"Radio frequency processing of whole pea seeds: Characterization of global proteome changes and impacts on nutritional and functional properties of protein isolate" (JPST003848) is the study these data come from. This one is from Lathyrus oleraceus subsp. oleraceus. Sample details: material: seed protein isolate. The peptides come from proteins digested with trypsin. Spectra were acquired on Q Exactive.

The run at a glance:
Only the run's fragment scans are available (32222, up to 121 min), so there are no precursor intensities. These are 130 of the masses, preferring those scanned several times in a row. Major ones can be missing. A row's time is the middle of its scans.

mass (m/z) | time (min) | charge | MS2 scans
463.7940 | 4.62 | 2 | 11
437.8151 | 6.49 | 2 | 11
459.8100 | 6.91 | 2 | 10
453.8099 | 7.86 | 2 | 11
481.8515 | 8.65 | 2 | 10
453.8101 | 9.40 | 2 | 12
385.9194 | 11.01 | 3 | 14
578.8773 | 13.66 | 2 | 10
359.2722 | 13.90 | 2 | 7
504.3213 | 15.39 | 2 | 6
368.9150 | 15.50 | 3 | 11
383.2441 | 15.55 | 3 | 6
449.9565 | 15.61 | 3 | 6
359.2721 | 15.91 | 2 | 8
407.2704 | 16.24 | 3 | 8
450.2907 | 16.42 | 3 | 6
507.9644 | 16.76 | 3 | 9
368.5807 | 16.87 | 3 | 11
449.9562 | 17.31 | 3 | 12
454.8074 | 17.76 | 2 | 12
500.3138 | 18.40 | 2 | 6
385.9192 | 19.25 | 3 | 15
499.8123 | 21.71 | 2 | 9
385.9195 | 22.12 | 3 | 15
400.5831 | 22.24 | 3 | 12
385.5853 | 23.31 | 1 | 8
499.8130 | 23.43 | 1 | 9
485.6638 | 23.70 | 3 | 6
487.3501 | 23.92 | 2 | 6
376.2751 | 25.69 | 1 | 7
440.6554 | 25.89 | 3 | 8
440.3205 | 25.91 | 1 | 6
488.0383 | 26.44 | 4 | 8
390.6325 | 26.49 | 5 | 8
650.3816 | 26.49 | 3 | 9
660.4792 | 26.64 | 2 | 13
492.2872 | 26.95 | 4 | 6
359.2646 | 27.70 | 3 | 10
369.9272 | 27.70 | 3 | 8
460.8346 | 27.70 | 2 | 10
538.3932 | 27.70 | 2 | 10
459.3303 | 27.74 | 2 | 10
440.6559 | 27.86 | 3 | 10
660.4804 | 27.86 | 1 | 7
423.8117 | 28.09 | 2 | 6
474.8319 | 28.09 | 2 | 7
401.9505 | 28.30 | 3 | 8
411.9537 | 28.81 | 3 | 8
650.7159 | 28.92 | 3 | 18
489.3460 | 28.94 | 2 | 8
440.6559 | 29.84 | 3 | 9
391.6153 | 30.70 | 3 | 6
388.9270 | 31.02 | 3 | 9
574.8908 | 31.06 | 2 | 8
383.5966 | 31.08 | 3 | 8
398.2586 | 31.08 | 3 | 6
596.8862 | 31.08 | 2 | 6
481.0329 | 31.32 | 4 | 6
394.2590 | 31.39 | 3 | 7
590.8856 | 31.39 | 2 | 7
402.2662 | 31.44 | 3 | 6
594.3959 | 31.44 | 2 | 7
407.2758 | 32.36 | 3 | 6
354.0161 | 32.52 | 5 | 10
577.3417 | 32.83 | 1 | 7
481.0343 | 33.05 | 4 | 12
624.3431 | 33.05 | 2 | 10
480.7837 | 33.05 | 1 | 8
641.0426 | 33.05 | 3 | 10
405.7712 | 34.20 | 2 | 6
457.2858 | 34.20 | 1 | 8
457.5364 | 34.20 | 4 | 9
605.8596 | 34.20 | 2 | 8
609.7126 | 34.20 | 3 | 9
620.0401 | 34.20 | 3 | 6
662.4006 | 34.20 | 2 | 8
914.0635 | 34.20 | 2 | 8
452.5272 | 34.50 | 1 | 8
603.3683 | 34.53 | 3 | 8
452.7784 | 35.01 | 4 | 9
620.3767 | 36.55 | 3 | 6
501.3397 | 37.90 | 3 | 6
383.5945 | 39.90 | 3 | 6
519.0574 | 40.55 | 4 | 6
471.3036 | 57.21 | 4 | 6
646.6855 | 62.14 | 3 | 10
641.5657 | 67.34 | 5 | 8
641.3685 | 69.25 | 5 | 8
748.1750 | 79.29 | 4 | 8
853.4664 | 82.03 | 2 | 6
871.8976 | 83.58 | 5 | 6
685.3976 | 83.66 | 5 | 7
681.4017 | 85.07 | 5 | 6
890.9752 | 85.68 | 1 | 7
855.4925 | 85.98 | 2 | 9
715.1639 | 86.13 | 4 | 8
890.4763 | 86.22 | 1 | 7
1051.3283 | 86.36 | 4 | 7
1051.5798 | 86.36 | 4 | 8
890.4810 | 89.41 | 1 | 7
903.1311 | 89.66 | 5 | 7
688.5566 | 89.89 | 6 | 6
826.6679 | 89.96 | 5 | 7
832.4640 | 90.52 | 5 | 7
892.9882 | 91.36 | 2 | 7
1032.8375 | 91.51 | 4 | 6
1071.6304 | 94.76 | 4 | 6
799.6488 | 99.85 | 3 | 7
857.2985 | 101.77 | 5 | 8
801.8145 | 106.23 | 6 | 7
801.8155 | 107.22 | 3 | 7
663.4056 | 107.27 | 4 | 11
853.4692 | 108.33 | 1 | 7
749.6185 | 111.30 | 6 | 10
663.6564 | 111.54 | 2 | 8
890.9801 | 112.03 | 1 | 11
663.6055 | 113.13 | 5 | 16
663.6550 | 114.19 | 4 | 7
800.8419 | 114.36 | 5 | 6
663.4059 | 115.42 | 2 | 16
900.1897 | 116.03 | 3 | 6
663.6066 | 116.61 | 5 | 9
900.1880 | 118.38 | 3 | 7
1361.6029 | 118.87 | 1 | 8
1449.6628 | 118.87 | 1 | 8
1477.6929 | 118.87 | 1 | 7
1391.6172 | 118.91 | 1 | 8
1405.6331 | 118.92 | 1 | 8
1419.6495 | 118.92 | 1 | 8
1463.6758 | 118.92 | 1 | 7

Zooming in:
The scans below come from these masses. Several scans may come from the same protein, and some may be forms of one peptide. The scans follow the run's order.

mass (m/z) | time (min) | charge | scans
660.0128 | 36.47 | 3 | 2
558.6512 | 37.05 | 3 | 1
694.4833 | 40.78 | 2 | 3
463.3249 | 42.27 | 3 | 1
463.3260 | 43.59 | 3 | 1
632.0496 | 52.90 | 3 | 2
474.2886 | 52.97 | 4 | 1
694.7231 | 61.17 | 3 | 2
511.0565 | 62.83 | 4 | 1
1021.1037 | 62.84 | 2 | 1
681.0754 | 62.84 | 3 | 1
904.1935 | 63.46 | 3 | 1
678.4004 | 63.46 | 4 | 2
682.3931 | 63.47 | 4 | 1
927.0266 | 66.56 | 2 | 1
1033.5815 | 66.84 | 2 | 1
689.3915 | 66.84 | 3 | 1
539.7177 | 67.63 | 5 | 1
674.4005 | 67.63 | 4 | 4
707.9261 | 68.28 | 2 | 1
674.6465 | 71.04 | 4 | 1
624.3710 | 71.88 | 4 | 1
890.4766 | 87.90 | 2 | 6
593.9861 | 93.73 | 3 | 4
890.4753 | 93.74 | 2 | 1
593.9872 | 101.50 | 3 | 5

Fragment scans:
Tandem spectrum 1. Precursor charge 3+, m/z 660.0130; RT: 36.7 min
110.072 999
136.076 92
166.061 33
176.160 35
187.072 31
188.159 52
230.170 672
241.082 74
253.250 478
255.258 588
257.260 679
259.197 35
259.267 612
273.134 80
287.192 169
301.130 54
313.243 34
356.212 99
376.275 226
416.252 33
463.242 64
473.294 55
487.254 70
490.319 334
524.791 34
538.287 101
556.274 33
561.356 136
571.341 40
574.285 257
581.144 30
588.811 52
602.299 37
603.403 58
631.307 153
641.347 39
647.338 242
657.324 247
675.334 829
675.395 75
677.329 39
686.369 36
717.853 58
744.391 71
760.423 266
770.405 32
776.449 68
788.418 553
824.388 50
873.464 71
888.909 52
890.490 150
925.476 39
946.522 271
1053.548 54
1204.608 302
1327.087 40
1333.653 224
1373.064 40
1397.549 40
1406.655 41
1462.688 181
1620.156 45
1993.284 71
Ion assignments: immonium H at 110.072, immonium Y at 136.076, tag ion at 230.170, a1 at 259.197, int HY-CO at 273.134, b1 at 287.192, int HY at 301.130, b2 at 356.212, y1 at 376.275, b7 2+ at 463.242, y2-NH3 at 473.294, b3 at 487.254, y2 at 490.319, b4-H2O at 556.274, y3 at 561.356, b4 at 574.285, a5 at 647.338, b5-H2O at 657.324, b5 at 675.334, y4 at 675.395, a6 at 760.423, b6-H2O at 770.405, y5 at 776.449, b6 at 788.418, y6-NH3 at 873.464, y6 at 890.490, b7 at 925.476, y7 at 1053.548
Peptide call: [+229.1629]-GS[-18.0106]MSTIHYNTNANK[+229.1629] - highly likely, 85%; [+229.1629]-GSMS[-18.0106]TIHYNTNANK[+229.1629] - less likely, 5%
The fragments leave the site open.

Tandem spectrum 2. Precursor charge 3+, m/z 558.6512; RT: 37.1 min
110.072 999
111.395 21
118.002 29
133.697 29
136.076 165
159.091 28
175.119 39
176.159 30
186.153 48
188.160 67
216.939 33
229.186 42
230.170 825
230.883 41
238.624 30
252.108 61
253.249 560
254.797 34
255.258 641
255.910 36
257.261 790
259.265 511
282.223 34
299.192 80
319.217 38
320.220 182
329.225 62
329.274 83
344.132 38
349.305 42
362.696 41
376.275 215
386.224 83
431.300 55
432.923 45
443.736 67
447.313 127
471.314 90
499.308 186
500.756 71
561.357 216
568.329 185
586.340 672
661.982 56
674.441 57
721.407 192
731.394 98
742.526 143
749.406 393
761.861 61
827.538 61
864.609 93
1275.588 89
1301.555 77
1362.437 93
Ion assignments: immonium H at 110.072, immonium Y at 136.076, tag ion at 230.170, int HN at 252.108, b1 at 299.192, y1 at 376.275, b2 at 386.224, b6 2+ at 443.736, y2 at 447.313, a3 at 471.314, b3 at 499.308, b7 2+ at 500.756, y3 at 561.357, b4-H2O at 568.329, b4 at 586.340, y4 at 674.441, a5 at 721.407, b5-H2O at 731.394, b5 at 749.406
Peptide call: [+229.1629]-S[-18.0106]SISYHNINAK[+229.1629] - more likely than not, 75%; [+229.1629]-SS[-18.0106]ISYHNINAK[+229.1629] - less likely, 10%
The fragments leave the site open.

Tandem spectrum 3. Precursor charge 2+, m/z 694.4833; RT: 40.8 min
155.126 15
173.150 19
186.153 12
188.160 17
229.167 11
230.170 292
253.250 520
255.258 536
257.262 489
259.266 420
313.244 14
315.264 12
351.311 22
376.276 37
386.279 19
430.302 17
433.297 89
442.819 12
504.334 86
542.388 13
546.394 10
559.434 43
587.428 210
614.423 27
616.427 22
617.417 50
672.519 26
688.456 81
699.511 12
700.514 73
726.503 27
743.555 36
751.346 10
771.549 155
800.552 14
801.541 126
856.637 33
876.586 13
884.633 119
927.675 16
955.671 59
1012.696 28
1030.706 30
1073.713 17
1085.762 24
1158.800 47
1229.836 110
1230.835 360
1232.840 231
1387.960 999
Ion assignments: tag ion at 230.170, y1 at 376.276, y2 at 433.297, b4 2+ at 442.819, y3 at 504.334, a1 at 559.434, b1 at 587.428, y4 at 617.417, a2 at 672.519, y5 at 688.456, b2 at 700.514, a3 at 743.555, b3 at 771.549, y6 at 801.541, a4 at 856.637, b4 at 884.633, a5 at 927.675, b5 at 955.671, b6 at 1012.696, prec at 1387.960
Peptide call: [+229.1629]-K[+229.1629]LALAGK[+229.1629] - almost certain, 99%

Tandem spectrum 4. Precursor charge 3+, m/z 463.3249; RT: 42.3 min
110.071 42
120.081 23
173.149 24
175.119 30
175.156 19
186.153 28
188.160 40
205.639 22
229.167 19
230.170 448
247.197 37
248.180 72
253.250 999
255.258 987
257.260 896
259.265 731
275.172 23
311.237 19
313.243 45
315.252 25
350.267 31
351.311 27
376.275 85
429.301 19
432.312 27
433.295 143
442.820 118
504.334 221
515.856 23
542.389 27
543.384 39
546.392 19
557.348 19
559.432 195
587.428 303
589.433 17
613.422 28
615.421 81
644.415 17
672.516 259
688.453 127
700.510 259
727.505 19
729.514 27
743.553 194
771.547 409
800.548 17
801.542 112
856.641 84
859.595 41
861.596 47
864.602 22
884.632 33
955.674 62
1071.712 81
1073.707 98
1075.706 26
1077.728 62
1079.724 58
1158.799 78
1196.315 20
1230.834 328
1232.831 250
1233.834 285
The same neutral mass as scan 3, in a different charge state. Shared peaks include scan 3's b4, b4 2+, b5, y1, y2, y3, y5 and y6.
Ion assignments: tag ion at 230.170, y1 at 376.275, y2 at 433.295, b4 2+ at 442.820, y3 at 504.334, a1 at 559.432, b1 at 587.428, a2 at 672.516, y5 at 688.453, b2 at 700.510, a3 at 743.553, b3 at 771.547, y6 at 801.542, a4 at 856.641, b4 at 884.632, b5 at 955.674
Peptide call: [+229.1629]-K[+229.1629]LALAGK[+229.1629] - almost certain, 99%

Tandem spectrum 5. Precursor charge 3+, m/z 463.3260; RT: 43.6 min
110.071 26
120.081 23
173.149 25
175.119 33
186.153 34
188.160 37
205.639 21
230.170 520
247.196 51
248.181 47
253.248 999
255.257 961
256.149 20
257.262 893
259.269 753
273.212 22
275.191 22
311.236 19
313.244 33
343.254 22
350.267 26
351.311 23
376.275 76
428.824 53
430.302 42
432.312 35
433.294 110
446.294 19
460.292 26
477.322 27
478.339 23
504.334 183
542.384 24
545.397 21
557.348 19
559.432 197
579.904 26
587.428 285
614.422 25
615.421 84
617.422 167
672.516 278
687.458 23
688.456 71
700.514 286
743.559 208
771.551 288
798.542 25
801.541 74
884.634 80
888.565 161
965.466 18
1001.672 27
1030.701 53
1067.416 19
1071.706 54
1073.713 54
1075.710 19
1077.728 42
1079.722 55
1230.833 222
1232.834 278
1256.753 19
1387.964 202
Same precursor as scan 4. The peaks in common include scan 4's b2, b3, b4, y1, y2, y3, y5 and y6.
Ion assignments: tag ion at 230.170, y1 at 376.275, y2 at 433.294, b5 2+ at 478.339, y3 at 504.334, a1 at 559.432, b1 at 587.428, y4 at 617.422, a2 at 672.516, y5 at 688.456, b2 at 700.514, a3 at 743.559, b3 at 771.551, y6 at 801.541, b4 at 884.634, prec at 1387.964
Peptide call: [+229.1629]-K[+229.1629]LALAGK[+229.1629] - almost certain, 99%

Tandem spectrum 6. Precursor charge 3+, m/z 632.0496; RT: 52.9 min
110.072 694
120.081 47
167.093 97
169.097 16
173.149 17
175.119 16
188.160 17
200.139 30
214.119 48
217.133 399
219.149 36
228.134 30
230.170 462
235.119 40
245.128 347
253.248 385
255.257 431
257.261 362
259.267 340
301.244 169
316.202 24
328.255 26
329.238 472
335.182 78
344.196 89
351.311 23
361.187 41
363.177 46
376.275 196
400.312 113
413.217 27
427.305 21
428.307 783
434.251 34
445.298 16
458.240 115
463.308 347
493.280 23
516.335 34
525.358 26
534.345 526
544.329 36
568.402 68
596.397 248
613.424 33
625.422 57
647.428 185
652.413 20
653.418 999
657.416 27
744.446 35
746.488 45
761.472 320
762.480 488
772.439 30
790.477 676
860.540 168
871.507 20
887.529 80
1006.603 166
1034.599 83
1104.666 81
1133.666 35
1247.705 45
Ion assignments: immonium H at 110.072, immonium F at 120.081, int PA at 169.097, int NI-CO at 200.139, int VN at 214.119, int PF-CO at 217.133, int NI at 228.134, tag ion at 230.170, int HP at 235.119, int PF at 245.128, a1 at 301.244, b1 at 329.238, int PFV at 344.196, int FVN at 361.187, int PAGH at 363.177, y1 at 376.275, a2 at 400.312, b2 at 428.307, y2-H2O at 445.298, int PFVN at 458.240, y2 at 463.308, y3-H2O at 516.335, b3 at 525.358, y3 at 534.345, a4 at 568.402, b4 at 596.397, a5 at 625.422, y4 at 647.428, b5 at 653.418, y5-NH3 at 744.446, y5 at 761.472, a6 at 762.480, b6 at 790.477, y6 at 860.540, b7 at 887.529, a8 at 1006.603, b8 at 1034.599, y8 at 1104.666, b9 at 1133.666, b10 at 1247.705
Peptide call: [+229.1629]-VVPAGHPFVNIASK[+229.1629] - almost certain, 99%

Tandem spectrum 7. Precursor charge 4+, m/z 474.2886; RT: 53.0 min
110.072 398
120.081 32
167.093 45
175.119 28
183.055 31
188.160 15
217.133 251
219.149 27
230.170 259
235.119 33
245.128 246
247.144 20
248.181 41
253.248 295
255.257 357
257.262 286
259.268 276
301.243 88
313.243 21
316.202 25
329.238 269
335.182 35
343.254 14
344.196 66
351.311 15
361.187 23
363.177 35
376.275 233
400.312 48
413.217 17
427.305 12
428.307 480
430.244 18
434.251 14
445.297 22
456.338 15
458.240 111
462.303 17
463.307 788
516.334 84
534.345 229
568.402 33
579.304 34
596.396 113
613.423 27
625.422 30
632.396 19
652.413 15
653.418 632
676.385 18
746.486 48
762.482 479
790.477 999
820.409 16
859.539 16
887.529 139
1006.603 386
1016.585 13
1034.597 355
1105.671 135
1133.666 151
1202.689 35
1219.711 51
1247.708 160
Same neutral mass as scan 6, at another charge and at about the same time. Shared peaks include that scan's b6, b7, b8, b9, b10, y1, y2 and y3.
Ion assignments: immonium H at 110.072, immonium F at 120.081, int PF-CO at 217.133, int FV-CO at 219.149, tag ion at 230.170, int HP at 235.119, int PF at 245.128, int FV at 247.144, a1 at 301.243, b1 at 329.238, int PFV at 344.196, int FVN at 361.187, int PAGH at 363.177, y1 at 376.275, a2 at 400.312, b2 at 428.307, y2-H2O at 445.297, int PFVN at 458.240, y2 at 463.307, y3-H2O at 516.334, y3 at 534.345, a4 at 568.402, b4 at 596.396, a5 at 625.422, b5 at 653.418, y11-H2O 2+ at 676.385, a6 at 762.482, b6 at 790.477, a7 at 859.539, b7 at 887.529, a8 at 1006.603, b8-H2O at 1016.585, b8 at 1034.597, a9 at 1105.671, b9 at 1133.666, a10 at 1219.711, b10 at 1247.708
Peptide call: [+229.1629]-VVPAGHPFVNIASK[+229.1629] - almost certain, 99%

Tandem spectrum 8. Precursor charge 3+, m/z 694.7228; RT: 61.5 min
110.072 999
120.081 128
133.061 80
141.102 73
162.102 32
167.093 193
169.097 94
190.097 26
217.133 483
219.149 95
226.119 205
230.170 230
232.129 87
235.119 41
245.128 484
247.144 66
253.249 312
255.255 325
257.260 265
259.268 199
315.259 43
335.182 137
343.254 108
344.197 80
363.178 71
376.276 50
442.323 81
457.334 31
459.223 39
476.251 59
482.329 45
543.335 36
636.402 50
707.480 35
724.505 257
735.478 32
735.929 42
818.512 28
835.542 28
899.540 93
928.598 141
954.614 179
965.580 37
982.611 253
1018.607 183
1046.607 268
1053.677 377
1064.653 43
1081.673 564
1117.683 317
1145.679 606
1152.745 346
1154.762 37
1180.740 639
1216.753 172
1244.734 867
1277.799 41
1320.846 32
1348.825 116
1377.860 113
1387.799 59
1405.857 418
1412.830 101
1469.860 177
Ion assignments: immonium H at 110.072, immonium F at 120.081, y1 at 133.061, int PAG at 226.119, tag ion at 230.170, y2 at 232.129, a1 at 315.259, b1 at 343.254, int PFV at 344.197, int PAGH at 363.178, y4-NH3 at 459.223, y4 at 476.251, b2-NH3 at 482.329, b4-NH3 at 636.402, b5-NH3 at 735.478, b6-CH4SO at 835.542, b6 at 899.540, b7-CH4SO at 982.611, a7 at 1018.607, b7 at 1046.607, b8-CH4SO at 1081.673, a8 at 1117.683, b8 at 1145.679, b9-CH4SO at 1180.740, a9 at 1216.753, b9 at 1244.734, b10-CH4SO at 1277.799, b11-CH4SO at 1348.825, b12-CH4SO at 1405.857, b11 at 1412.830, b12 at 1469.860
Peptide call: [+229.1629]-LRPGVM[+15.9949]FVVPAGHPFVN - highly likely, 90%; [+229.1629]-LRP[+15.9949]GVMFVVPAGHPFVN - less likely, 10%
The fragments leave the site open.

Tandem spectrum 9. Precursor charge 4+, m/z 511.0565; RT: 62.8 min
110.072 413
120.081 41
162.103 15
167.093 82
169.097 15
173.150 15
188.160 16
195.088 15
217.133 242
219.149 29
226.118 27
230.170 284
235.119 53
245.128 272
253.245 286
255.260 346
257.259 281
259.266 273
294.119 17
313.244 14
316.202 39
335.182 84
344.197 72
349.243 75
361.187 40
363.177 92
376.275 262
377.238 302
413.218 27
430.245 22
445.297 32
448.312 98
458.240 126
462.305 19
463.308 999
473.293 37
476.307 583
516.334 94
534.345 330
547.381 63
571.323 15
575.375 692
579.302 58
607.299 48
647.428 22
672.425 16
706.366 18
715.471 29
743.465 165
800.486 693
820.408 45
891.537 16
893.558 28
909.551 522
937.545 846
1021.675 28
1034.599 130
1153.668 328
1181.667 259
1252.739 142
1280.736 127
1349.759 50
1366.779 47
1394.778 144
Compared with scan 6, the neutral mass is about 147.07 Da heavier. The peaks in common include that scan's y1, y2, y3 and y4. Shifted by that mass: that scan's b1 to 476.307 (b2 here), b2 to 575.375 (b3 here), b3 to 672.425 (b4 here), b4 to 743.465 (b5 here), b5 to 800.486 (b6 here).
Ion assignments: immonium H at 110.072, immonium F at 120.081, int GH-CO at 167.093, int PA at 169.097, int GH at 195.088, int PF-CO at 217.133, int PAG at 226.118, tag ion at 230.170, int HP at 235.119, int PF at 245.128, int PFV at 344.197, a1 at 349.243, int FVN at 361.187, int PAGH at 363.177, y1 at 376.275, b1 at 377.238, y2-H2O at 445.297, a2 at 448.312, int PFVN at 458.240, y2 at 463.308, b2 at 476.307, y3-H2O at 516.334, y3 at 534.345, a3 at 547.381, int PFVNI at 571.323, b3 at 575.375, int PAGHPF at 607.299, y4 at 647.428, b4 at 672.425, a5 at 715.471, b5 at 743.465, b6 at 800.486, a7 at 909.551, b7 at 937.545, b8 at 1034.599, a9 at 1153.668, b9 at 1181.667, a10 at 1252.739, b10 at 1280.736, a11 at 1366.779, b11 at 1394.778
Peptide call: [+229.1629]-FVVPAGHPFVNIASK[+229.1629] - almost certain, 99%

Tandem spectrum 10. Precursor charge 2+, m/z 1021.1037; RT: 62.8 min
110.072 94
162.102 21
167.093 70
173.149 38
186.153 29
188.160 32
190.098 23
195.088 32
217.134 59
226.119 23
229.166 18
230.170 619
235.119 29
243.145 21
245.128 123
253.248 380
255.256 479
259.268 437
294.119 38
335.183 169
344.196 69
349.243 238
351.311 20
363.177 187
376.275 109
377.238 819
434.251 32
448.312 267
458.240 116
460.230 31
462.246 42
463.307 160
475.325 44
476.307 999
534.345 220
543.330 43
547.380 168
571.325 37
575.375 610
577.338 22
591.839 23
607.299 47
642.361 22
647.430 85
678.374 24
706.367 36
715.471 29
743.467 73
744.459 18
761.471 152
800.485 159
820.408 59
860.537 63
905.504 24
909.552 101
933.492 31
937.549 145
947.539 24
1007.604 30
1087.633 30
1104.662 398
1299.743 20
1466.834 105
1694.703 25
The same neutral mass as scan 9, at another charge and at about the same time. The peaks in common include that scan's b3, b5, b6, b7, y1, y2, y3 and y4.
Ion assignments: immonium H at 110.072, int GH-CO at 167.093, int GH at 195.088, int PF-CO at 217.134, int PAG at 226.119, tag ion at 230.170, int HP at 235.119, int PF at 245.128, int PFV at 344.196, a1 at 349.243, int PAGH at 363.177, y1 at 376.275, b1 at 377.238, a2 at 448.312, int PFVN at 458.240, int PAGHP at 460.230, y2 at 463.307, b2 at 476.307, y3 at 534.345, a3 at 547.380, int PFVNI at 571.325, b3 at 575.375, int PAGHPF at 607.299, int PFVNIA at 642.361, y4 at 647.430, a5 at 715.471, b5 at 743.467, y5 at 761.471, b6 at 800.485, y6 at 860.537, a7 at 909.552, b7 at 937.549, y7 at 1007.604, y8-NH3 at 1087.633, y8 at 1104.662, y12 at 1466.834
Peptide call: [+229.1629]-FVVPAGHPFVNIASK[+229.1629] - almost certain, 99%

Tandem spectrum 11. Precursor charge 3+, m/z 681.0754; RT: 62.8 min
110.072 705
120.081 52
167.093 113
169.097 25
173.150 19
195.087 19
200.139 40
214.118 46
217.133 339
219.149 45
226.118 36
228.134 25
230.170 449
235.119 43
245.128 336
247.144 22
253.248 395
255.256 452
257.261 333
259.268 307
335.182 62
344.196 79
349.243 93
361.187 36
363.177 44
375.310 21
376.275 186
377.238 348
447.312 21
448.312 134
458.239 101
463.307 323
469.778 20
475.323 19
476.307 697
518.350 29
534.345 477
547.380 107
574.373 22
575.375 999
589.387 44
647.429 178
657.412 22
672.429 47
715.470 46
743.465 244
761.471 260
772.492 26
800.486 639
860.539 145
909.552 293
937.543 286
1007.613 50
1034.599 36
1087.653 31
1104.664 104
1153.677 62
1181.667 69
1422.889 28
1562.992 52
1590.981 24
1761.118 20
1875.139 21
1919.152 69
The same neutral mass as scan 9, in a different charge state and at about the same time. The peaks in common include scan 9's b6, b7, b8, b9, y1, y2, y3 and y4.
Ion assignments: immonium H at 110.072, immonium F at 120.081, int GH-CO at 167.093, int PA at 169.097, int GH at 195.087, int NI-CO at 200.139, int VN at 214.118, int PF-CO at 217.133, int FV-CO at 219.149, int PAG at 226.118, int NI at 228.134, tag ion at 230.170, int HP at 235.119, int PF at 245.128, int FV at 247.144, int PFV at 344.196, a1 at 349.243, int FVN at 361.187, int PAGH at 363.177, y1 at 376.275, b1 at 377.238, a2 at 448.312, int PFVN at 458.239, y2 at 463.307, b2 at 476.307, y3 at 534.345, a3 at 547.380, b3 at 575.375, y4 at 647.429, b4 at 672.429, a5 at 715.470, b5 at 743.465, y5 at 761.471, a6 at 772.492, b6 at 800.486, y6 at 860.539, a7 at 909.552, b7 at 937.543, y7 at 1007.613, b8 at 1034.599, y8 at 1104.664, a9 at 1153.677, b9 at 1181.667
Peptide call: [+229.1629]-FVVPAGHPFVNIASK[+229.1629] - almost certain, 99%

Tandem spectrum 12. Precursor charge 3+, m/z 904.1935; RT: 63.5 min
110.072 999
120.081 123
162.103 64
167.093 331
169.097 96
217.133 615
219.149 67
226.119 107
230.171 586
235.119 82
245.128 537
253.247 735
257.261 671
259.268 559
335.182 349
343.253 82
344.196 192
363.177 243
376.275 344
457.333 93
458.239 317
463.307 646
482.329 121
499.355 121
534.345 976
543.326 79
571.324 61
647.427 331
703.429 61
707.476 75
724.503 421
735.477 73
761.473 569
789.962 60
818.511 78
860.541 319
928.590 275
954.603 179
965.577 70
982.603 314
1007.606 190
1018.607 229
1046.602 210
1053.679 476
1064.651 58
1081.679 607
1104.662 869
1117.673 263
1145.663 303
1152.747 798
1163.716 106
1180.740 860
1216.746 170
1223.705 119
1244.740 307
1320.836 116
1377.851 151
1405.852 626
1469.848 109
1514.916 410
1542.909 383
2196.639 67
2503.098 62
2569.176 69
Relative to scan 8, this peptide measures about 628.41 Da heavier. Recurring here: scan 8's b1, b7, b8, b9 and b12. Shifted by that mass: that scan's y1 to 761.473 (y5 here), y2 to 860.541 (y6 here), y4 to 1104.662 (y8 here).
Ion assignments: immonium H at 110.072, immonium F at 120.081, int PAG at 226.119, tag ion at 230.171, b1 at 343.253, int PFV at 344.196, int PAGH at 363.177, y1 at 376.275, int PFVN at 458.239, y2 at 463.307, b2-NH3 at 482.329, b2 at 499.355, y3 at 534.345, int PFVNI at 571.324, y4 at 647.427, b5-NH3 at 735.477, y5 at 761.473, y6 at 860.541, b7-CH4SO at 982.603, y7 at 1007.606, a7 at 1018.607, b7 at 1046.602, b8-CH4SO at 1081.679, y8 at 1104.662, a8 at 1117.673, b8 at 1145.663, b9-CH4SO at 1180.740, a9 at 1216.746, y9-H2O at 1223.705, b9 at 1244.740, b12-CH4SO at 1405.852, b12 at 1469.848, b13-CH4SO at 1542.909
Peptide call: [+229.1629]-LRPGVM[+15.9949]FVVPAGHPFVNIASK[+229.1629] - almost certain, 99%

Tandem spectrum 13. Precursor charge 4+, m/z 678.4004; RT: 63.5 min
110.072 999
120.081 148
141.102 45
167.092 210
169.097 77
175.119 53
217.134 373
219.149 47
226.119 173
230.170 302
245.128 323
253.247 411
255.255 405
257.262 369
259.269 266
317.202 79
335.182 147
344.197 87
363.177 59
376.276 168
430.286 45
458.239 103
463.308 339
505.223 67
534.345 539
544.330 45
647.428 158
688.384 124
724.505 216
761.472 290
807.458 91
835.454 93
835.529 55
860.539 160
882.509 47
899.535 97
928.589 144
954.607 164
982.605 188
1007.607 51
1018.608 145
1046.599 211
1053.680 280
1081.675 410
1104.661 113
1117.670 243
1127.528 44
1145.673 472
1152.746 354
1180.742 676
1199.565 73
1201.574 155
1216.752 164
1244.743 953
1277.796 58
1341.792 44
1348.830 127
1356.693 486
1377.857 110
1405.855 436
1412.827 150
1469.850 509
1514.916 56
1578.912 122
Same neutral mass as scan 12, at another charge and at about the same time. Shared peaks include scan 12's y1, y2, y3, y4, y5, y6, y7 and y8.
Ion assignments: immonium H at 110.072, immonium F at 120.081, int PAG at 226.119, tag ion at 230.170, int PFV at 344.197, int PAGH at 363.177, y1 at 376.276, int PFVN at 458.239, y2 at 463.308, y3 at 534.345, y4 at 647.428, y5 at 761.472, y6 at 860.539, b6-NH3 at 882.509, b6 at 899.535, b7-CH4SO at 982.605, y7 at 1007.607, a7 at 1018.608, b7 at 1046.599, b8-CH4SO at 1081.675, y8 at 1104.661, a8 at 1117.670, b8 at 1145.673, b9-CH4SO at 1180.742, b9 at 1244.743, b10-CH4SO at 1277.796, b10 at 1341.792, b11-CH4SO at 1348.830, b12-CH4SO at 1405.855, b11 at 1412.827, b12 at 1469.850
Peptide call: [+229.1629]-LRPGVM[+15.9949]FVVPAGHPFVNIASK[+229.1629] - almost certain, 98%

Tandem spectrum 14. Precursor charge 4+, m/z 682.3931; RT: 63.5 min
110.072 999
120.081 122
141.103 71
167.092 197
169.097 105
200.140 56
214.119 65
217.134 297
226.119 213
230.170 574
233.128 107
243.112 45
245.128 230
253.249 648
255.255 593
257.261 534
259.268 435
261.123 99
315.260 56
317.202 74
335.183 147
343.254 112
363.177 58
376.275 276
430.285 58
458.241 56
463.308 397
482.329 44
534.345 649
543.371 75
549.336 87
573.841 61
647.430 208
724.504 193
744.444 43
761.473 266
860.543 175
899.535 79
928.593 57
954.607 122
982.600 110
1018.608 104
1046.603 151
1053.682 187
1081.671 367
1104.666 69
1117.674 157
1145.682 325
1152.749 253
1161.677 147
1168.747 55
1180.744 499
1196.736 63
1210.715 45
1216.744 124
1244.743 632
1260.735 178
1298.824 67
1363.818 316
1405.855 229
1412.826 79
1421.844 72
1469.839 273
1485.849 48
Compared with scan 13, this peptide measures about 15.97 Da heavier. The peaks in common include scan 13's y1, y2, y3, y4, y5, y6 and y8. Shifted by that mass: that scan's b9 to 1260.735, b12 to 1485.849.
Ion assignments: immonium H at 110.072, immonium F at 120.081, int PAG at 226.119, tag ion at 230.170, a1 at 315.260, b1 at 343.254, int PAGH at 363.177, y1 at 376.275, int PFVN at 458.241, y2 at 463.308, b2-NH3 at 482.329, y3 at 534.345, y4 at 647.430, y5-NH3 at 744.444, y5 at 761.473, y6 at 860.543, y8 at 1104.666, b8 at 1161.677, b9 at 1260.735, b12 at 1485.849
Peptide call: [+229.1629]-LRPGVM[+31.9898]FVVPAGHPFVNIASK[+229.1629] - highly likely, 90%

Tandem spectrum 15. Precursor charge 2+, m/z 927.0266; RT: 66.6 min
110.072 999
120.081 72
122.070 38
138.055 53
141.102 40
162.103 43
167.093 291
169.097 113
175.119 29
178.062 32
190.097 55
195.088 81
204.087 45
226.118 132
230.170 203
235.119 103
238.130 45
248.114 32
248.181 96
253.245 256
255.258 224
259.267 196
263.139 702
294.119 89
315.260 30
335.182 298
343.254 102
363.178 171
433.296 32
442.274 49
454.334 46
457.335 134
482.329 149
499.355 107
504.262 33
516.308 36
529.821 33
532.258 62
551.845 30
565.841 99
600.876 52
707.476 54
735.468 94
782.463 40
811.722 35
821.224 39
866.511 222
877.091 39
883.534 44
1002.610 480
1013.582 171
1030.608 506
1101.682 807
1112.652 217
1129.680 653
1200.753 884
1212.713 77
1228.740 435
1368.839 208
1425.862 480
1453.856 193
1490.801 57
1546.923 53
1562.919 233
Ion assignments: immonium H at 110.072, immonium F at 120.081, int PA-CO at 141.102, int GH-CO at 167.093, int PA at 169.097, int GH at 195.088, int PAG at 226.118, tag ion at 230.170, int HP at 235.119, y2 at 263.139, a1 at 315.260, b1 at 343.254, int PAGH at 363.178, b2-NH3 at 482.329, b2 at 499.355, int PGVMF at 532.258, b5-NH3 at 735.468, b6-NH3 at 866.511, b6 at 883.534, a7 at 1002.610, b7-NH3 at 1013.582, b7 at 1030.608, a8 at 1101.682, b8-NH3 at 1112.652, b8 at 1129.680, a9 at 1200.753, b9 at 1228.740, a12 at 1425.862, b12 at 1453.856
Peptide call: [+229.1629]-LRPGVMFVVPAGHPF - almost certain, 99%

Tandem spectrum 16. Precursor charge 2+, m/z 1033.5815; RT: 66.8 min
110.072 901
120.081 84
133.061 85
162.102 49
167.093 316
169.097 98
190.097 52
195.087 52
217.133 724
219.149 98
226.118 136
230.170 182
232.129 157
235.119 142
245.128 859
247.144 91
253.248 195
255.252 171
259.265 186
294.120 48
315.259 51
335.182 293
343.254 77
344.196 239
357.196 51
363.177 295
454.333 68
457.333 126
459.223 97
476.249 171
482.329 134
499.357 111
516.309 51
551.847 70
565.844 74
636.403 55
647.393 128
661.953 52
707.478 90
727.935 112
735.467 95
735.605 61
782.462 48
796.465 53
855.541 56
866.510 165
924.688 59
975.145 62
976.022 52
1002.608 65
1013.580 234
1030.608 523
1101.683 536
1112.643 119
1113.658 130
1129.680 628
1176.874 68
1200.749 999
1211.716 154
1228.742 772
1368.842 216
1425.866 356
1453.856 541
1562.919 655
Against scan 8, the neutral mass is about 16.00 Da lighter. The peaks in common include scan 8's b1, y1, y2 and y4. Shifted by that mass: scan 8's b7 to 1030.608, b8 to 1129.680, b9 to 1228.742, b12 to 1453.856.
Ion assignments: immonium H at 110.072, immonium F at 120.081, y1 at 133.061, int PAG at 226.118, tag ion at 230.170, y2 at 232.129, a1 at 315.259, b1 at 343.254, int PFV at 344.196, int PAGH at 363.177, y4-NH3 at 459.223, y4 at 476.249, b2-NH3 at 482.329, b2 at 499.357, b4-NH3 at 636.403, b5-NH3 at 735.467, b6-NH3 at 866.510, a7 at 1002.608, b7-NH3 at 1013.580, b7 at 1030.608, a8 at 1101.683, b8-NH3 at 1112.643, b8 at 1129.680, a9 at 1200.749, b9-NH3 at 1211.716, b9 at 1228.742, a12 at 1425.866, b12 at 1453.856
Peptide call: [+229.1629]-LRPGVMFVVPAGHPFVN - almost certain, 99%

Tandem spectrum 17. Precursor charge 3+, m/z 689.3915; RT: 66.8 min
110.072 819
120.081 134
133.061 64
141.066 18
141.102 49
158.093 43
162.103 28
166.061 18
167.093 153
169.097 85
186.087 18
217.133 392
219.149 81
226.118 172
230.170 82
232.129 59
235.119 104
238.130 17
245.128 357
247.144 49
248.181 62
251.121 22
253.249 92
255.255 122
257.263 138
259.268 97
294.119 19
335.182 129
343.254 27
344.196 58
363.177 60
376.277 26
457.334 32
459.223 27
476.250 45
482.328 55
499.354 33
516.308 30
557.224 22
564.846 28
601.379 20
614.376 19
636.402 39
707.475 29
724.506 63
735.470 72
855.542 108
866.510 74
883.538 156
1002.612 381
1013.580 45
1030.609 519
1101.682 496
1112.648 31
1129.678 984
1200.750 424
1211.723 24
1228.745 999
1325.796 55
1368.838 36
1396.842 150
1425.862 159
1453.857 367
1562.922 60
Same neutral mass as scan 16, in a different charge state and at about the same time. The peaks in common include scan 16's b2, b7, b8, b9, b12, y1, y2 and y4.
Ion assignments: immonium H at 110.072, immonium F at 120.081, y1 at 133.061, int PA-CO at 141.102, int PA at 169.097, int PF-CO at 217.133, int FV-CO at 219.149, int PAG at 226.118, tag ion at 230.170, y2 at 232.129, int HP at 235.119, int PF at 245.128, int FV at 247.144, b1 at 343.254, int PFV at 344.196, int PAGH at 363.177, y4-NH3 at 459.223, y4 at 476.250, b2-NH3 at 482.328, b2 at 499.354, b4-NH3 at 636.402, b5-NH3 at 735.470, a6 at 855.542, b6-NH3 at 866.510, b6 at 883.538, a7 at 1002.612, b7-NH3 at 1013.580, b7 at 1030.609, a8 at 1101.682, b8-NH3 at 1112.648, b8 at 1129.678, a9 at 1200.750, b9-NH3 at 1211.723, b9 at 1228.745, b10 at 1325.796, a11 at 1368.838, b11 at 1396.842, a12 at 1425.862, b12 at 1453.857
Peptide call: [+229.1629]-LRPGVMFVVPAGHPFVN - almost certain, 99%

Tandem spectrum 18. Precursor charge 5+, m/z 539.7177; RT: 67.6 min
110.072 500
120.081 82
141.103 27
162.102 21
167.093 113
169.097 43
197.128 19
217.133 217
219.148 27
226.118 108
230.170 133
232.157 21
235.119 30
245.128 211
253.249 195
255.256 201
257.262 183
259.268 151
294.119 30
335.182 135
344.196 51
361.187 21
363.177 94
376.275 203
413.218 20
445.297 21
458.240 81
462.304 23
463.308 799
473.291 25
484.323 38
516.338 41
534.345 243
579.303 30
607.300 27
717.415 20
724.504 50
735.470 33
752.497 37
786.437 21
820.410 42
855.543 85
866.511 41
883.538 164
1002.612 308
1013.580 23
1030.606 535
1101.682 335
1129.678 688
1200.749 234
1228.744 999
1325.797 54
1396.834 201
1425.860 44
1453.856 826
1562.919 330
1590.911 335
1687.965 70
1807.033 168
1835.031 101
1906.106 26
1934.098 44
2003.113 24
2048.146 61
Relative to scan 12, the neutral mass is about 16.01 Da lighter. The peaks in common include that scan's y1, y2 and y3. Moved by the same mass: that scan's b7 to 1030.606, b8 to 1129.678, b9 to 1228.744, b12 to 1453.856.
Ion assignments: immonium H at 110.072, immonium F at 120.081, int PA-CO at 141.103, int PA at 169.097, int VP at 197.128, int PF-CO at 217.133, int PAG at 226.118, tag ion at 230.170, y2 2+ at 232.157, int HP at 235.119, int PF at 245.128, int PFV at 344.196, int FVN at 361.187, int PAGH at 363.177, y1 at 376.275, y2-H2O at 445.297, int PFVN at 458.240, y2 at 463.308, y3-H2O at 516.338, y3 at 534.345, int PAGHPF at 607.300, a5 at 724.504, b5-NH3 at 735.470, b5 at 752.497, a6 at 855.543, b6-NH3 at 866.511, b6 at 883.538, a7 at 1002.612, b7-NH3 at 1013.580, b7 at 1030.606, a8 at 1101.682, b8 at 1129.678, a9 at 1200.749, b9 at 1228.744, b10 at 1325.797, b11 at 1396.834, a12 at 1425.860, b12 at 1453.856, a13 at 1562.919, b13 at 1590.911, b14 at 1687.965, a15 at 1807.033, b15 at 1835.031, a16 at 1906.106, b16 at 1934.098, b17 at 2048.146
Peptide call: [+229.1629]-LRPGVMFVVPAGHPFVNIASK[+229.1629] - almost certain, 99%

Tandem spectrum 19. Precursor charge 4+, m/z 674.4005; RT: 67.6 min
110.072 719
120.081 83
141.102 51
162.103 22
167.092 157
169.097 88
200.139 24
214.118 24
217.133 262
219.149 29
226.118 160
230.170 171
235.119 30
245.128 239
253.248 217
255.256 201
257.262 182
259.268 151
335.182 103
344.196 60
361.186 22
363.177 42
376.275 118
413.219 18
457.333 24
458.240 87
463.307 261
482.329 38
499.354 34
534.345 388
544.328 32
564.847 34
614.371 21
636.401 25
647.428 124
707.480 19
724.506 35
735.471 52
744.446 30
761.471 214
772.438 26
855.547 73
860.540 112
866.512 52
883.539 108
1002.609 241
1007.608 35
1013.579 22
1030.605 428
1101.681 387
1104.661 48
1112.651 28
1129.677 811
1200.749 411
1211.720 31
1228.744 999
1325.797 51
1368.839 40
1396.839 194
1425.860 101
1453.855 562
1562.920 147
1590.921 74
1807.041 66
The same neutral mass as scan 18, in a different charge state and at about the same time. The peaks in common include that scan's b9, b10, b11, b12, b13, y1, y2 and y3.
Ion assignments: immonium H at 110.072, immonium F at 120.081, int PA-CO at 141.102, int PA at 169.097, int VN at 214.118, int PF-CO at 217.133, int PAG at 226.118, tag ion at 230.170, int HP at 235.119, int PF at 245.128, int PFV at 344.196, int FVN at 361.186, int PAGH at 363.177, y1 at 376.275, int PFVN at 458.240, y2 at 463.307, b2-NH3 at 482.329, b2 at 499.354, y3 at 534.345, b4-NH3 at 636.401, y4 at 647.428, b5-NH3 at 735.471, y5-NH3 at 744.446, y5 at 761.471, a6 at 855.547, y6 at 860.540, b6-NH3 at 866.512, b6 at 883.539, a7 at 1002.609, y7 at 1007.608, b7-NH3 at 1013.579, b7 at 1030.605, a8 at 1101.681, y8 at 1104.661, b8-NH3 at 1112.651, b8 at 1129.677, a9 at 1200.749, b9-NH3 at 1211.720, b9 at 1228.744, b10 at 1325.797, a11 at 1368.839, b11 at 1396.839, a12 at 1425.860, b12 at 1453.855, a13 at 1562.920, b13 at 1590.921
Peptide call: [+229.1629]-LRPGVMFVVPAGHPFVNIASK[+229.1629] - almost certain, 99%

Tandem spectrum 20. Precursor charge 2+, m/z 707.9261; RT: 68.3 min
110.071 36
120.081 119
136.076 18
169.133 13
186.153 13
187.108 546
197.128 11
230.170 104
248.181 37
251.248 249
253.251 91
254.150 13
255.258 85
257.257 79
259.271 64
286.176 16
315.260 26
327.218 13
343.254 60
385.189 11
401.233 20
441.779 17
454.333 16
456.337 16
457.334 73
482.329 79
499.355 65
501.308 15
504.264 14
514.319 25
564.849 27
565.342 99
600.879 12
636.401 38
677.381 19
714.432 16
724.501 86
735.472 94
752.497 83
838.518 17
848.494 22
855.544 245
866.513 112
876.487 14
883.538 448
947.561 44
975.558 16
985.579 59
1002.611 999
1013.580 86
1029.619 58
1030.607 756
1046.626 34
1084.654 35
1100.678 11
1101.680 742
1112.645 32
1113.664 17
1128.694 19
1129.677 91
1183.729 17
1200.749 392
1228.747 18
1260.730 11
Against scan 15, the neutral mass is about 438.20 Da lighter. Recurring here: that scan's b1, b2, b6, b7, b8 and b9.
Ion assignments: immonium F at 120.081, int VP-CO at 169.133, y2 at 187.108, int VP at 197.128, tag ion at 230.170, int PGV at 254.150, y3 at 286.176, a1 at 315.260, b1 at 343.254, int PGVM at 385.189, b2-NH3 at 482.329, b2 at 499.355, b8 2+ at 565.342, b4-NH3 at 636.401, a5 at 724.501, b5-NH3 at 735.472, b5 at 752.497, a6 at 855.544, b6-NH3 at 866.513, b6 at 883.538, a7 at 1002.611, b7-NH3 at 1013.580, b7 at 1030.607, a8 at 1101.680, b8-NH3 at 1112.645, b8 at 1129.677, a9 at 1200.749, b9 at 1228.747
Peptide call: [+229.1629]-LRPGVMFVVPA - almost certain, 99%

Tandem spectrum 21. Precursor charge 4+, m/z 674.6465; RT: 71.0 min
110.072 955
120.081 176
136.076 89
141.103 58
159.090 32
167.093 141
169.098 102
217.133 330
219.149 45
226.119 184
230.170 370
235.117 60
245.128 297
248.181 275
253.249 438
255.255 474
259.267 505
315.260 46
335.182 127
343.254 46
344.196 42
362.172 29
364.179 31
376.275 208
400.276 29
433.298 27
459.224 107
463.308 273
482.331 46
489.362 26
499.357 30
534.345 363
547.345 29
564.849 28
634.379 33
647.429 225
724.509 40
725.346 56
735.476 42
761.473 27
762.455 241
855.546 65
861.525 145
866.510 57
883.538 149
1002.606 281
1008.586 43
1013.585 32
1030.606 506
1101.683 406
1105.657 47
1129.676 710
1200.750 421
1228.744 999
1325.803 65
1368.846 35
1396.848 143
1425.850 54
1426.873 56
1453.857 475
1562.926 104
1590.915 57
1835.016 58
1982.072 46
Against scan 19, the neutral mass is about 0.98 Da heavier. Recurring here: that scan's b9, b10, b12, b13, y1, y2, y3 and y4. Moved by the same mass: scan 19's y5 to 762.455, y6 to 861.525, y7 to 1008.586.
Ion assignments: immonium H at 110.072, immonium F at 120.081, int PA-CO at 141.103, int PA at 169.098, int PF-CO at 217.133, int PAG at 226.119, tag ion at 230.170, int HP at 235.117, int PF at 245.128, a1 at 315.260, b1 at 343.254, int PFV at 344.196, int FVN[+0.9840] at 362.172, y1 at 376.275, int PFVN[+0.9840] at 459.224, y2 at 463.308, b2-NH3 at 482.331, b2 at 499.357, y3 at 534.345, y4 at 647.429, b5-NH3 at 735.476, y5 at 762.455, a6 at 855.546, y6 at 861.525, b6-NH3 at 866.510, b6 at 883.538, a7 at 1002.606, y7 at 1008.586, b7-NH3 at 1013.585, b7 at 1030.606, a8 at 1101.683, b8 at 1129.676, a9 at 1200.750, b9 at 1228.744, b10 at 1325.803, b12 at 1453.857, a13 at 1562.926, b13 at 1590.915
Peptide call: [+229.1629]-LRPGVMFVVPAGHPFVN[+0.9840]IASK[+229.1629] - almost certain, 99%

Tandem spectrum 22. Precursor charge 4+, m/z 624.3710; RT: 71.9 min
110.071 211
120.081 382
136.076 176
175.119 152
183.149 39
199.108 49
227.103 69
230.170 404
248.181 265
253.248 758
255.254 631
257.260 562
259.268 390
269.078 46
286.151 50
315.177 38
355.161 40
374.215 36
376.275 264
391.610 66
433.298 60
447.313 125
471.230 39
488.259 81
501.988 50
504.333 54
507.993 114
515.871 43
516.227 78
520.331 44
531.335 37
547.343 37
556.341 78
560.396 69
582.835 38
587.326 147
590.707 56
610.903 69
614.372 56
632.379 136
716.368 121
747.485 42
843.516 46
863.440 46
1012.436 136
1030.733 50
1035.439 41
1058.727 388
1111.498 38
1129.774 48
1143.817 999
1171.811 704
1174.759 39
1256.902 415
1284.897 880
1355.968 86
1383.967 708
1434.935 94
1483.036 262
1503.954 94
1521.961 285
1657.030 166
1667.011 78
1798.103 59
Ion assignments: immonium F at 120.081, y1 at 175.119, tag ion at 230.170, y2-NH3 at 286.151, y3 at 374.215, y4-NH3 at 471.230, y4 at 488.259, y5 at 587.326, y6 at 716.368, y7 at 863.440, y8 at 1012.436, a3 at 1030.733, b3 at 1058.727, y9 at 1111.498, a4 at 1143.817, b4 at 1171.811, a5 at 1256.902, b5 at 1284.897, a6 at 1355.968, b6 at 1383.967, b7 at 1483.036
Peptide call: [+229.1629]-K[+229.1629]K[+229.1629]NLIVVC[+45.9877]FEVNAQR - highly likely, 90%

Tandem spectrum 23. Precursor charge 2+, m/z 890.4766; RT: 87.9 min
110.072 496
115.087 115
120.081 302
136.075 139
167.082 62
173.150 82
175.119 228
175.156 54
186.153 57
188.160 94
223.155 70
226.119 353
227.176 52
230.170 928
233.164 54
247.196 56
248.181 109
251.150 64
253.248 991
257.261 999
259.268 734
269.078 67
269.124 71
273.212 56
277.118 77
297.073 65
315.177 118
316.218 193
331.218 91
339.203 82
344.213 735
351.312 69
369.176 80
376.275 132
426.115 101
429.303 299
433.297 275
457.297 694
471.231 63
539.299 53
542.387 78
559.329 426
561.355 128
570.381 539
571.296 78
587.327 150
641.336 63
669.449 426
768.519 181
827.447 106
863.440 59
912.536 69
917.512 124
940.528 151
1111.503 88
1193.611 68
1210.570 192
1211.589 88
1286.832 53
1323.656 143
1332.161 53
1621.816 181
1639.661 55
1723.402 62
Relative to scan 22, this peptide measures about 714.52 Da lighter. The peaks in common include that scan's y1, y5, y7 and y9. Moved by the same mass: that scan's b3 to 344.213 (b1 here), b4 to 457.297 (b2 here), b5 to 570.381 (b3 here), b6 to 669.449 (b4 here), b7 to 768.519 (b5 here).
Ion assignments: immonium F at 120.081, y1 at 175.119, tag ion at 230.170, a1 at 316.218, b1 at 344.213, int C[+45.9877]FE at 426.115, a2 at 429.303, b2 at 457.297, y4-NH3 at 471.231, a3 at 542.387, b3 at 570.381, y5 at 587.327, b4 at 669.449, b5 at 768.519, y7 at 863.440, b6 at 917.512, y9 at 1111.503, y10 at 1210.570, y11 at 1323.656
Peptide call: [+229.1629]-NLIVVC[+45.9877]FEVNAQR - highly likely, 90%

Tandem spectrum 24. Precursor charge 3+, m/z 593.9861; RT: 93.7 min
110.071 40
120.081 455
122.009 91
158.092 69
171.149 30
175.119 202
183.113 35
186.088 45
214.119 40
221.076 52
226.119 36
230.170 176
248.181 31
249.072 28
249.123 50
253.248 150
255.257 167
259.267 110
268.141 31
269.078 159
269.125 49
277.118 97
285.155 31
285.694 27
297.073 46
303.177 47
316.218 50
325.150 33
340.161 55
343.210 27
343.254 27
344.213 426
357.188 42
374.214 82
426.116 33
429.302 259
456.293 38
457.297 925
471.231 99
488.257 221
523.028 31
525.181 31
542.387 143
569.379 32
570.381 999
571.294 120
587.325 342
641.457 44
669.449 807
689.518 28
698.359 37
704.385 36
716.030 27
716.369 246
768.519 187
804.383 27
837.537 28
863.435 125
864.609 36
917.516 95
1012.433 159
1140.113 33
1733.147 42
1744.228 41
Same neutral mass as scan 23, in a different charge state, but 6 min later. Recurring here: that scan's b2, b3, b4, b5, b6, y1, y5 and y7.
Ion assignments: immonium F at 120.081, y1-NH3 at 158.092, y1 at 175.119, int NA at 186.088, int VN at 214.119, int VC[+45.9877]-CO at 221.076, tag ion at 230.170, int VC[+45.9877] at 249.072, int FE-CO at 249.123, int C[+45.9877]F-CO at 269.078, int FE at 277.118, int VNA at 285.155, int C[+45.9877]F at 297.073, y2 at 303.177, a1 at 316.218, b1 at 344.213, y3-NH3 at 357.188, y3 at 374.214, int C[+45.9877]FE at 426.116, a2 at 429.302, b2 at 457.297, y4-NH3 at 471.231, y4 at 488.257, int VC[+45.9877]FE at 525.181, a3 at 542.387, b3 at 570.381, y5 at 587.325, a4 at 641.457, b4 at 669.449, y6-H2O at 698.359, y6 at 716.369, b5 at 768.519, y7 at 863.435, b6 at 917.516, y8 at 1012.433
Peptide call: [+229.1629]-NLIVVC[+45.9877]FEVNAQR - highly likely, 90%

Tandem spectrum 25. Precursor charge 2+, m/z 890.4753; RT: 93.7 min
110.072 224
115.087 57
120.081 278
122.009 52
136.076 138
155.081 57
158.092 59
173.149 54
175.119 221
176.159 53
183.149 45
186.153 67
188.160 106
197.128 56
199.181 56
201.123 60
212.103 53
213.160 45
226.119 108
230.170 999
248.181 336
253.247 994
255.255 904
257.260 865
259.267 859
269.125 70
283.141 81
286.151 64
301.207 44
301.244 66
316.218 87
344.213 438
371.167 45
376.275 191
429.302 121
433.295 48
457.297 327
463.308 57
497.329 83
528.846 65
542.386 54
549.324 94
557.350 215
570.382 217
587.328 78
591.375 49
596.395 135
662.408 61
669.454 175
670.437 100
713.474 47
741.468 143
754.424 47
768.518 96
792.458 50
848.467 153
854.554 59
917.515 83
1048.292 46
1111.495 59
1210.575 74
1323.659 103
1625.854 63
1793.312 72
The same neutral mass as scan 24, in a different charge state and at about the same time. Shared peaks include that scan's b1, b2, b3, b4, b5, b6, y1 and y5.
Ion assignments: immonium F at 120.081, y1-NH3 at 158.092, y1 at 175.119, tag ion at 230.170, y2-NH3 at 286.151, a1 at 316.218, b1 at 344.213, a2 at 429.302, b2 at 457.297, a3 at 542.386, b3 at 570.382, y5 at 587.328, b4 at 669.454, b5 at 768.518, b6 at 917.515, y9 at 1111.495, y10 at 1210.575, y11 at 1323.659
Peptide call: [+229.1629]-NLIVVC[+45.9877]FEVNAQR - highly likely, 90%

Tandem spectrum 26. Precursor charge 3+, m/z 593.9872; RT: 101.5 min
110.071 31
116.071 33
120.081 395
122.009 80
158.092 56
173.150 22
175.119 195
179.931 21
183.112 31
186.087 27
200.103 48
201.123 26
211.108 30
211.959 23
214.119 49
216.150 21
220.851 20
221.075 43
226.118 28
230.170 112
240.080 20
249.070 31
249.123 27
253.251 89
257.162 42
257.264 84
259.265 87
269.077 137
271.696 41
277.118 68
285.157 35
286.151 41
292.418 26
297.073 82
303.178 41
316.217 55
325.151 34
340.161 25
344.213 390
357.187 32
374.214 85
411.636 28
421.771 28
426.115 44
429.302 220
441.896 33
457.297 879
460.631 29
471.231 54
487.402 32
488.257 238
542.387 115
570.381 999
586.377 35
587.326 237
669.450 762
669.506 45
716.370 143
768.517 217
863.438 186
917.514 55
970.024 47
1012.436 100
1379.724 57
Same neutral mass as scan 23, at another charge, but 14 min later. Shared peaks include scan 23's b2, b3, b4, b5, b6, y1, y5 and y7.
Ion assignments: immonium F at 120.081, y1-NH3 at 158.092, y1 at 175.119, int NA at 186.087, int AQ at 200.103, int VN at 214.119, tag ion at 230.170, int VC[+45.9877] at 249.070, int FE-CO at 249.123, int C[+45.9877]F-CO at 269.077, int FE at 277.118, int VNA at 285.157, y2-NH3 at 286.151, int C[+45.9877]F at 297.073, y2 at 303.178, a1 at 316.217, b1 at 344.213, y3-NH3 at 357.187, y3 at 374.214, int C[+45.9877]FE at 426.115, a2 at 429.302, b2 at 457.297, y4-NH3 at 471.231, y4 at 488.257, a3 at 542.387, b3 at 570.381, y5 at 587.326, b4 at 669.450, y6 at 716.370, b5 at 768.517, y7 at 863.438, b6 at 917.514, y8 at 1012.436
Peptide call: [+229.1629]-NLIVVC[+45.9877]FEVNAQR - highly likely, 90%

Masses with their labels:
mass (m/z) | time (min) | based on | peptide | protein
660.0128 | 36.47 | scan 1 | [+229.1629]-GS[-18.0106]MSTIHYNTNANK[+229.1629] (site uncertain) | p54
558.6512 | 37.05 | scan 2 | [+229.1629]-S[-18.0106]SISYHNINAK[+229.1629] (site uncertain) | p54
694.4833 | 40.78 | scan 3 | [+229.1629]-K[+229.1629]LALAGK[+229.1629] | p54
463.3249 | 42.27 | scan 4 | [+229.1629]-K[+229.1629]LALAGK[+229.1629] | p54
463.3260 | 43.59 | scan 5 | [+229.1629]-K[+229.1629]LALAGK[+229.1629] | p54
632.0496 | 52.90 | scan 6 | [+229.1629]-VVPAGHPFVNIASK[+229.1629] | p54
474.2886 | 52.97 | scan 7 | [+229.1629]-VVPAGHPFVNIASK[+229.1629] | p54
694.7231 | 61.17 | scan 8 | [+229.1629]-LRPGVM[+15.9949]FVVPAGHPFVN (site uncertain) | p54
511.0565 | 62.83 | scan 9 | [+229.1629]-FVVPAGHPFVNIASK[+229.1629] | p54
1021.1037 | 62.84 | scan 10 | [+229.1629]-FVVPAGHPFVNIASK[+229.1629] | p54
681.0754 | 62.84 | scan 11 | [+229.1629]-FVVPAGHPFVNIASK[+229.1629] | p54
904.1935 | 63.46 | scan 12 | [+229.1629]-LRPGVM[+15.9949]FVVPAGHPFVNIASK[+229.1629] | p54
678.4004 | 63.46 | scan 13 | [+229.1629]-LRPGVM[+15.9949]FVVPAGHPFVNIASK[+229.1629] | p54
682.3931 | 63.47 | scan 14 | [+229.1629]-LRPGVM[+31.9898]FVVPAGHPFVNIASK[+229.1629] | p54
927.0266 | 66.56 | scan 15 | [+229.1629]-LRPGVMFVVPAGHPF | p54
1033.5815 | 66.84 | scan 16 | [+229.1629]-LRPGVMFVVPAGHPFVN | p54
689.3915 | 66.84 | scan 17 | [+229.1629]-LRPGVMFVVPAGHPFVN | p54
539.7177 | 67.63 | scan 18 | [+229.1629]-LRPGVMFVVPAGHPFVNIASK[+229.1629] | p54
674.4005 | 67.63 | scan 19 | [+229.1629]-LRPGVMFVVPAGHPFVNIASK[+229.1629] | p54
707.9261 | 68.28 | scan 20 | [+229.1629]-LRPGVMFVVPA | p54
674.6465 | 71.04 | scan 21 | [+229.1629]-LRPGVMFVVPAGHPFVN[+0.9840]IASK[+229.1629] | p54
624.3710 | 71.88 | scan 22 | [+229.1629]-K[+229.1629]K[+229.1629]NLIVVC[+45.9877]FEVNAQR | p54
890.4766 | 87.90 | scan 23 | [+229.1629]-NLIVVC[+45.9877]FEVNAQR | p54
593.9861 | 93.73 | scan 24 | [+229.1629]-NLIVVC[+45.9877]FEVNAQR | p54
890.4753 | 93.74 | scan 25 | [+229.1629]-NLIVVC[+45.9877]FEVNAQR | p54
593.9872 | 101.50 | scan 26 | [+229.1629]-NLIVVC[+45.9877]FEVNAQR | p54

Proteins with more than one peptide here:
- Scans 1, 2, 3, 4, 5, 6, 7, 8, 9, 10, 11, 12, 13, 14, 15, 16, 17, 18, 19, 20, 21, 22, 23, 24, 25 and 26: 11 peptides of p54 protein (p54, O49927). These scans cover residues 334-347, 377-423 and 426-432 of its 483 residues.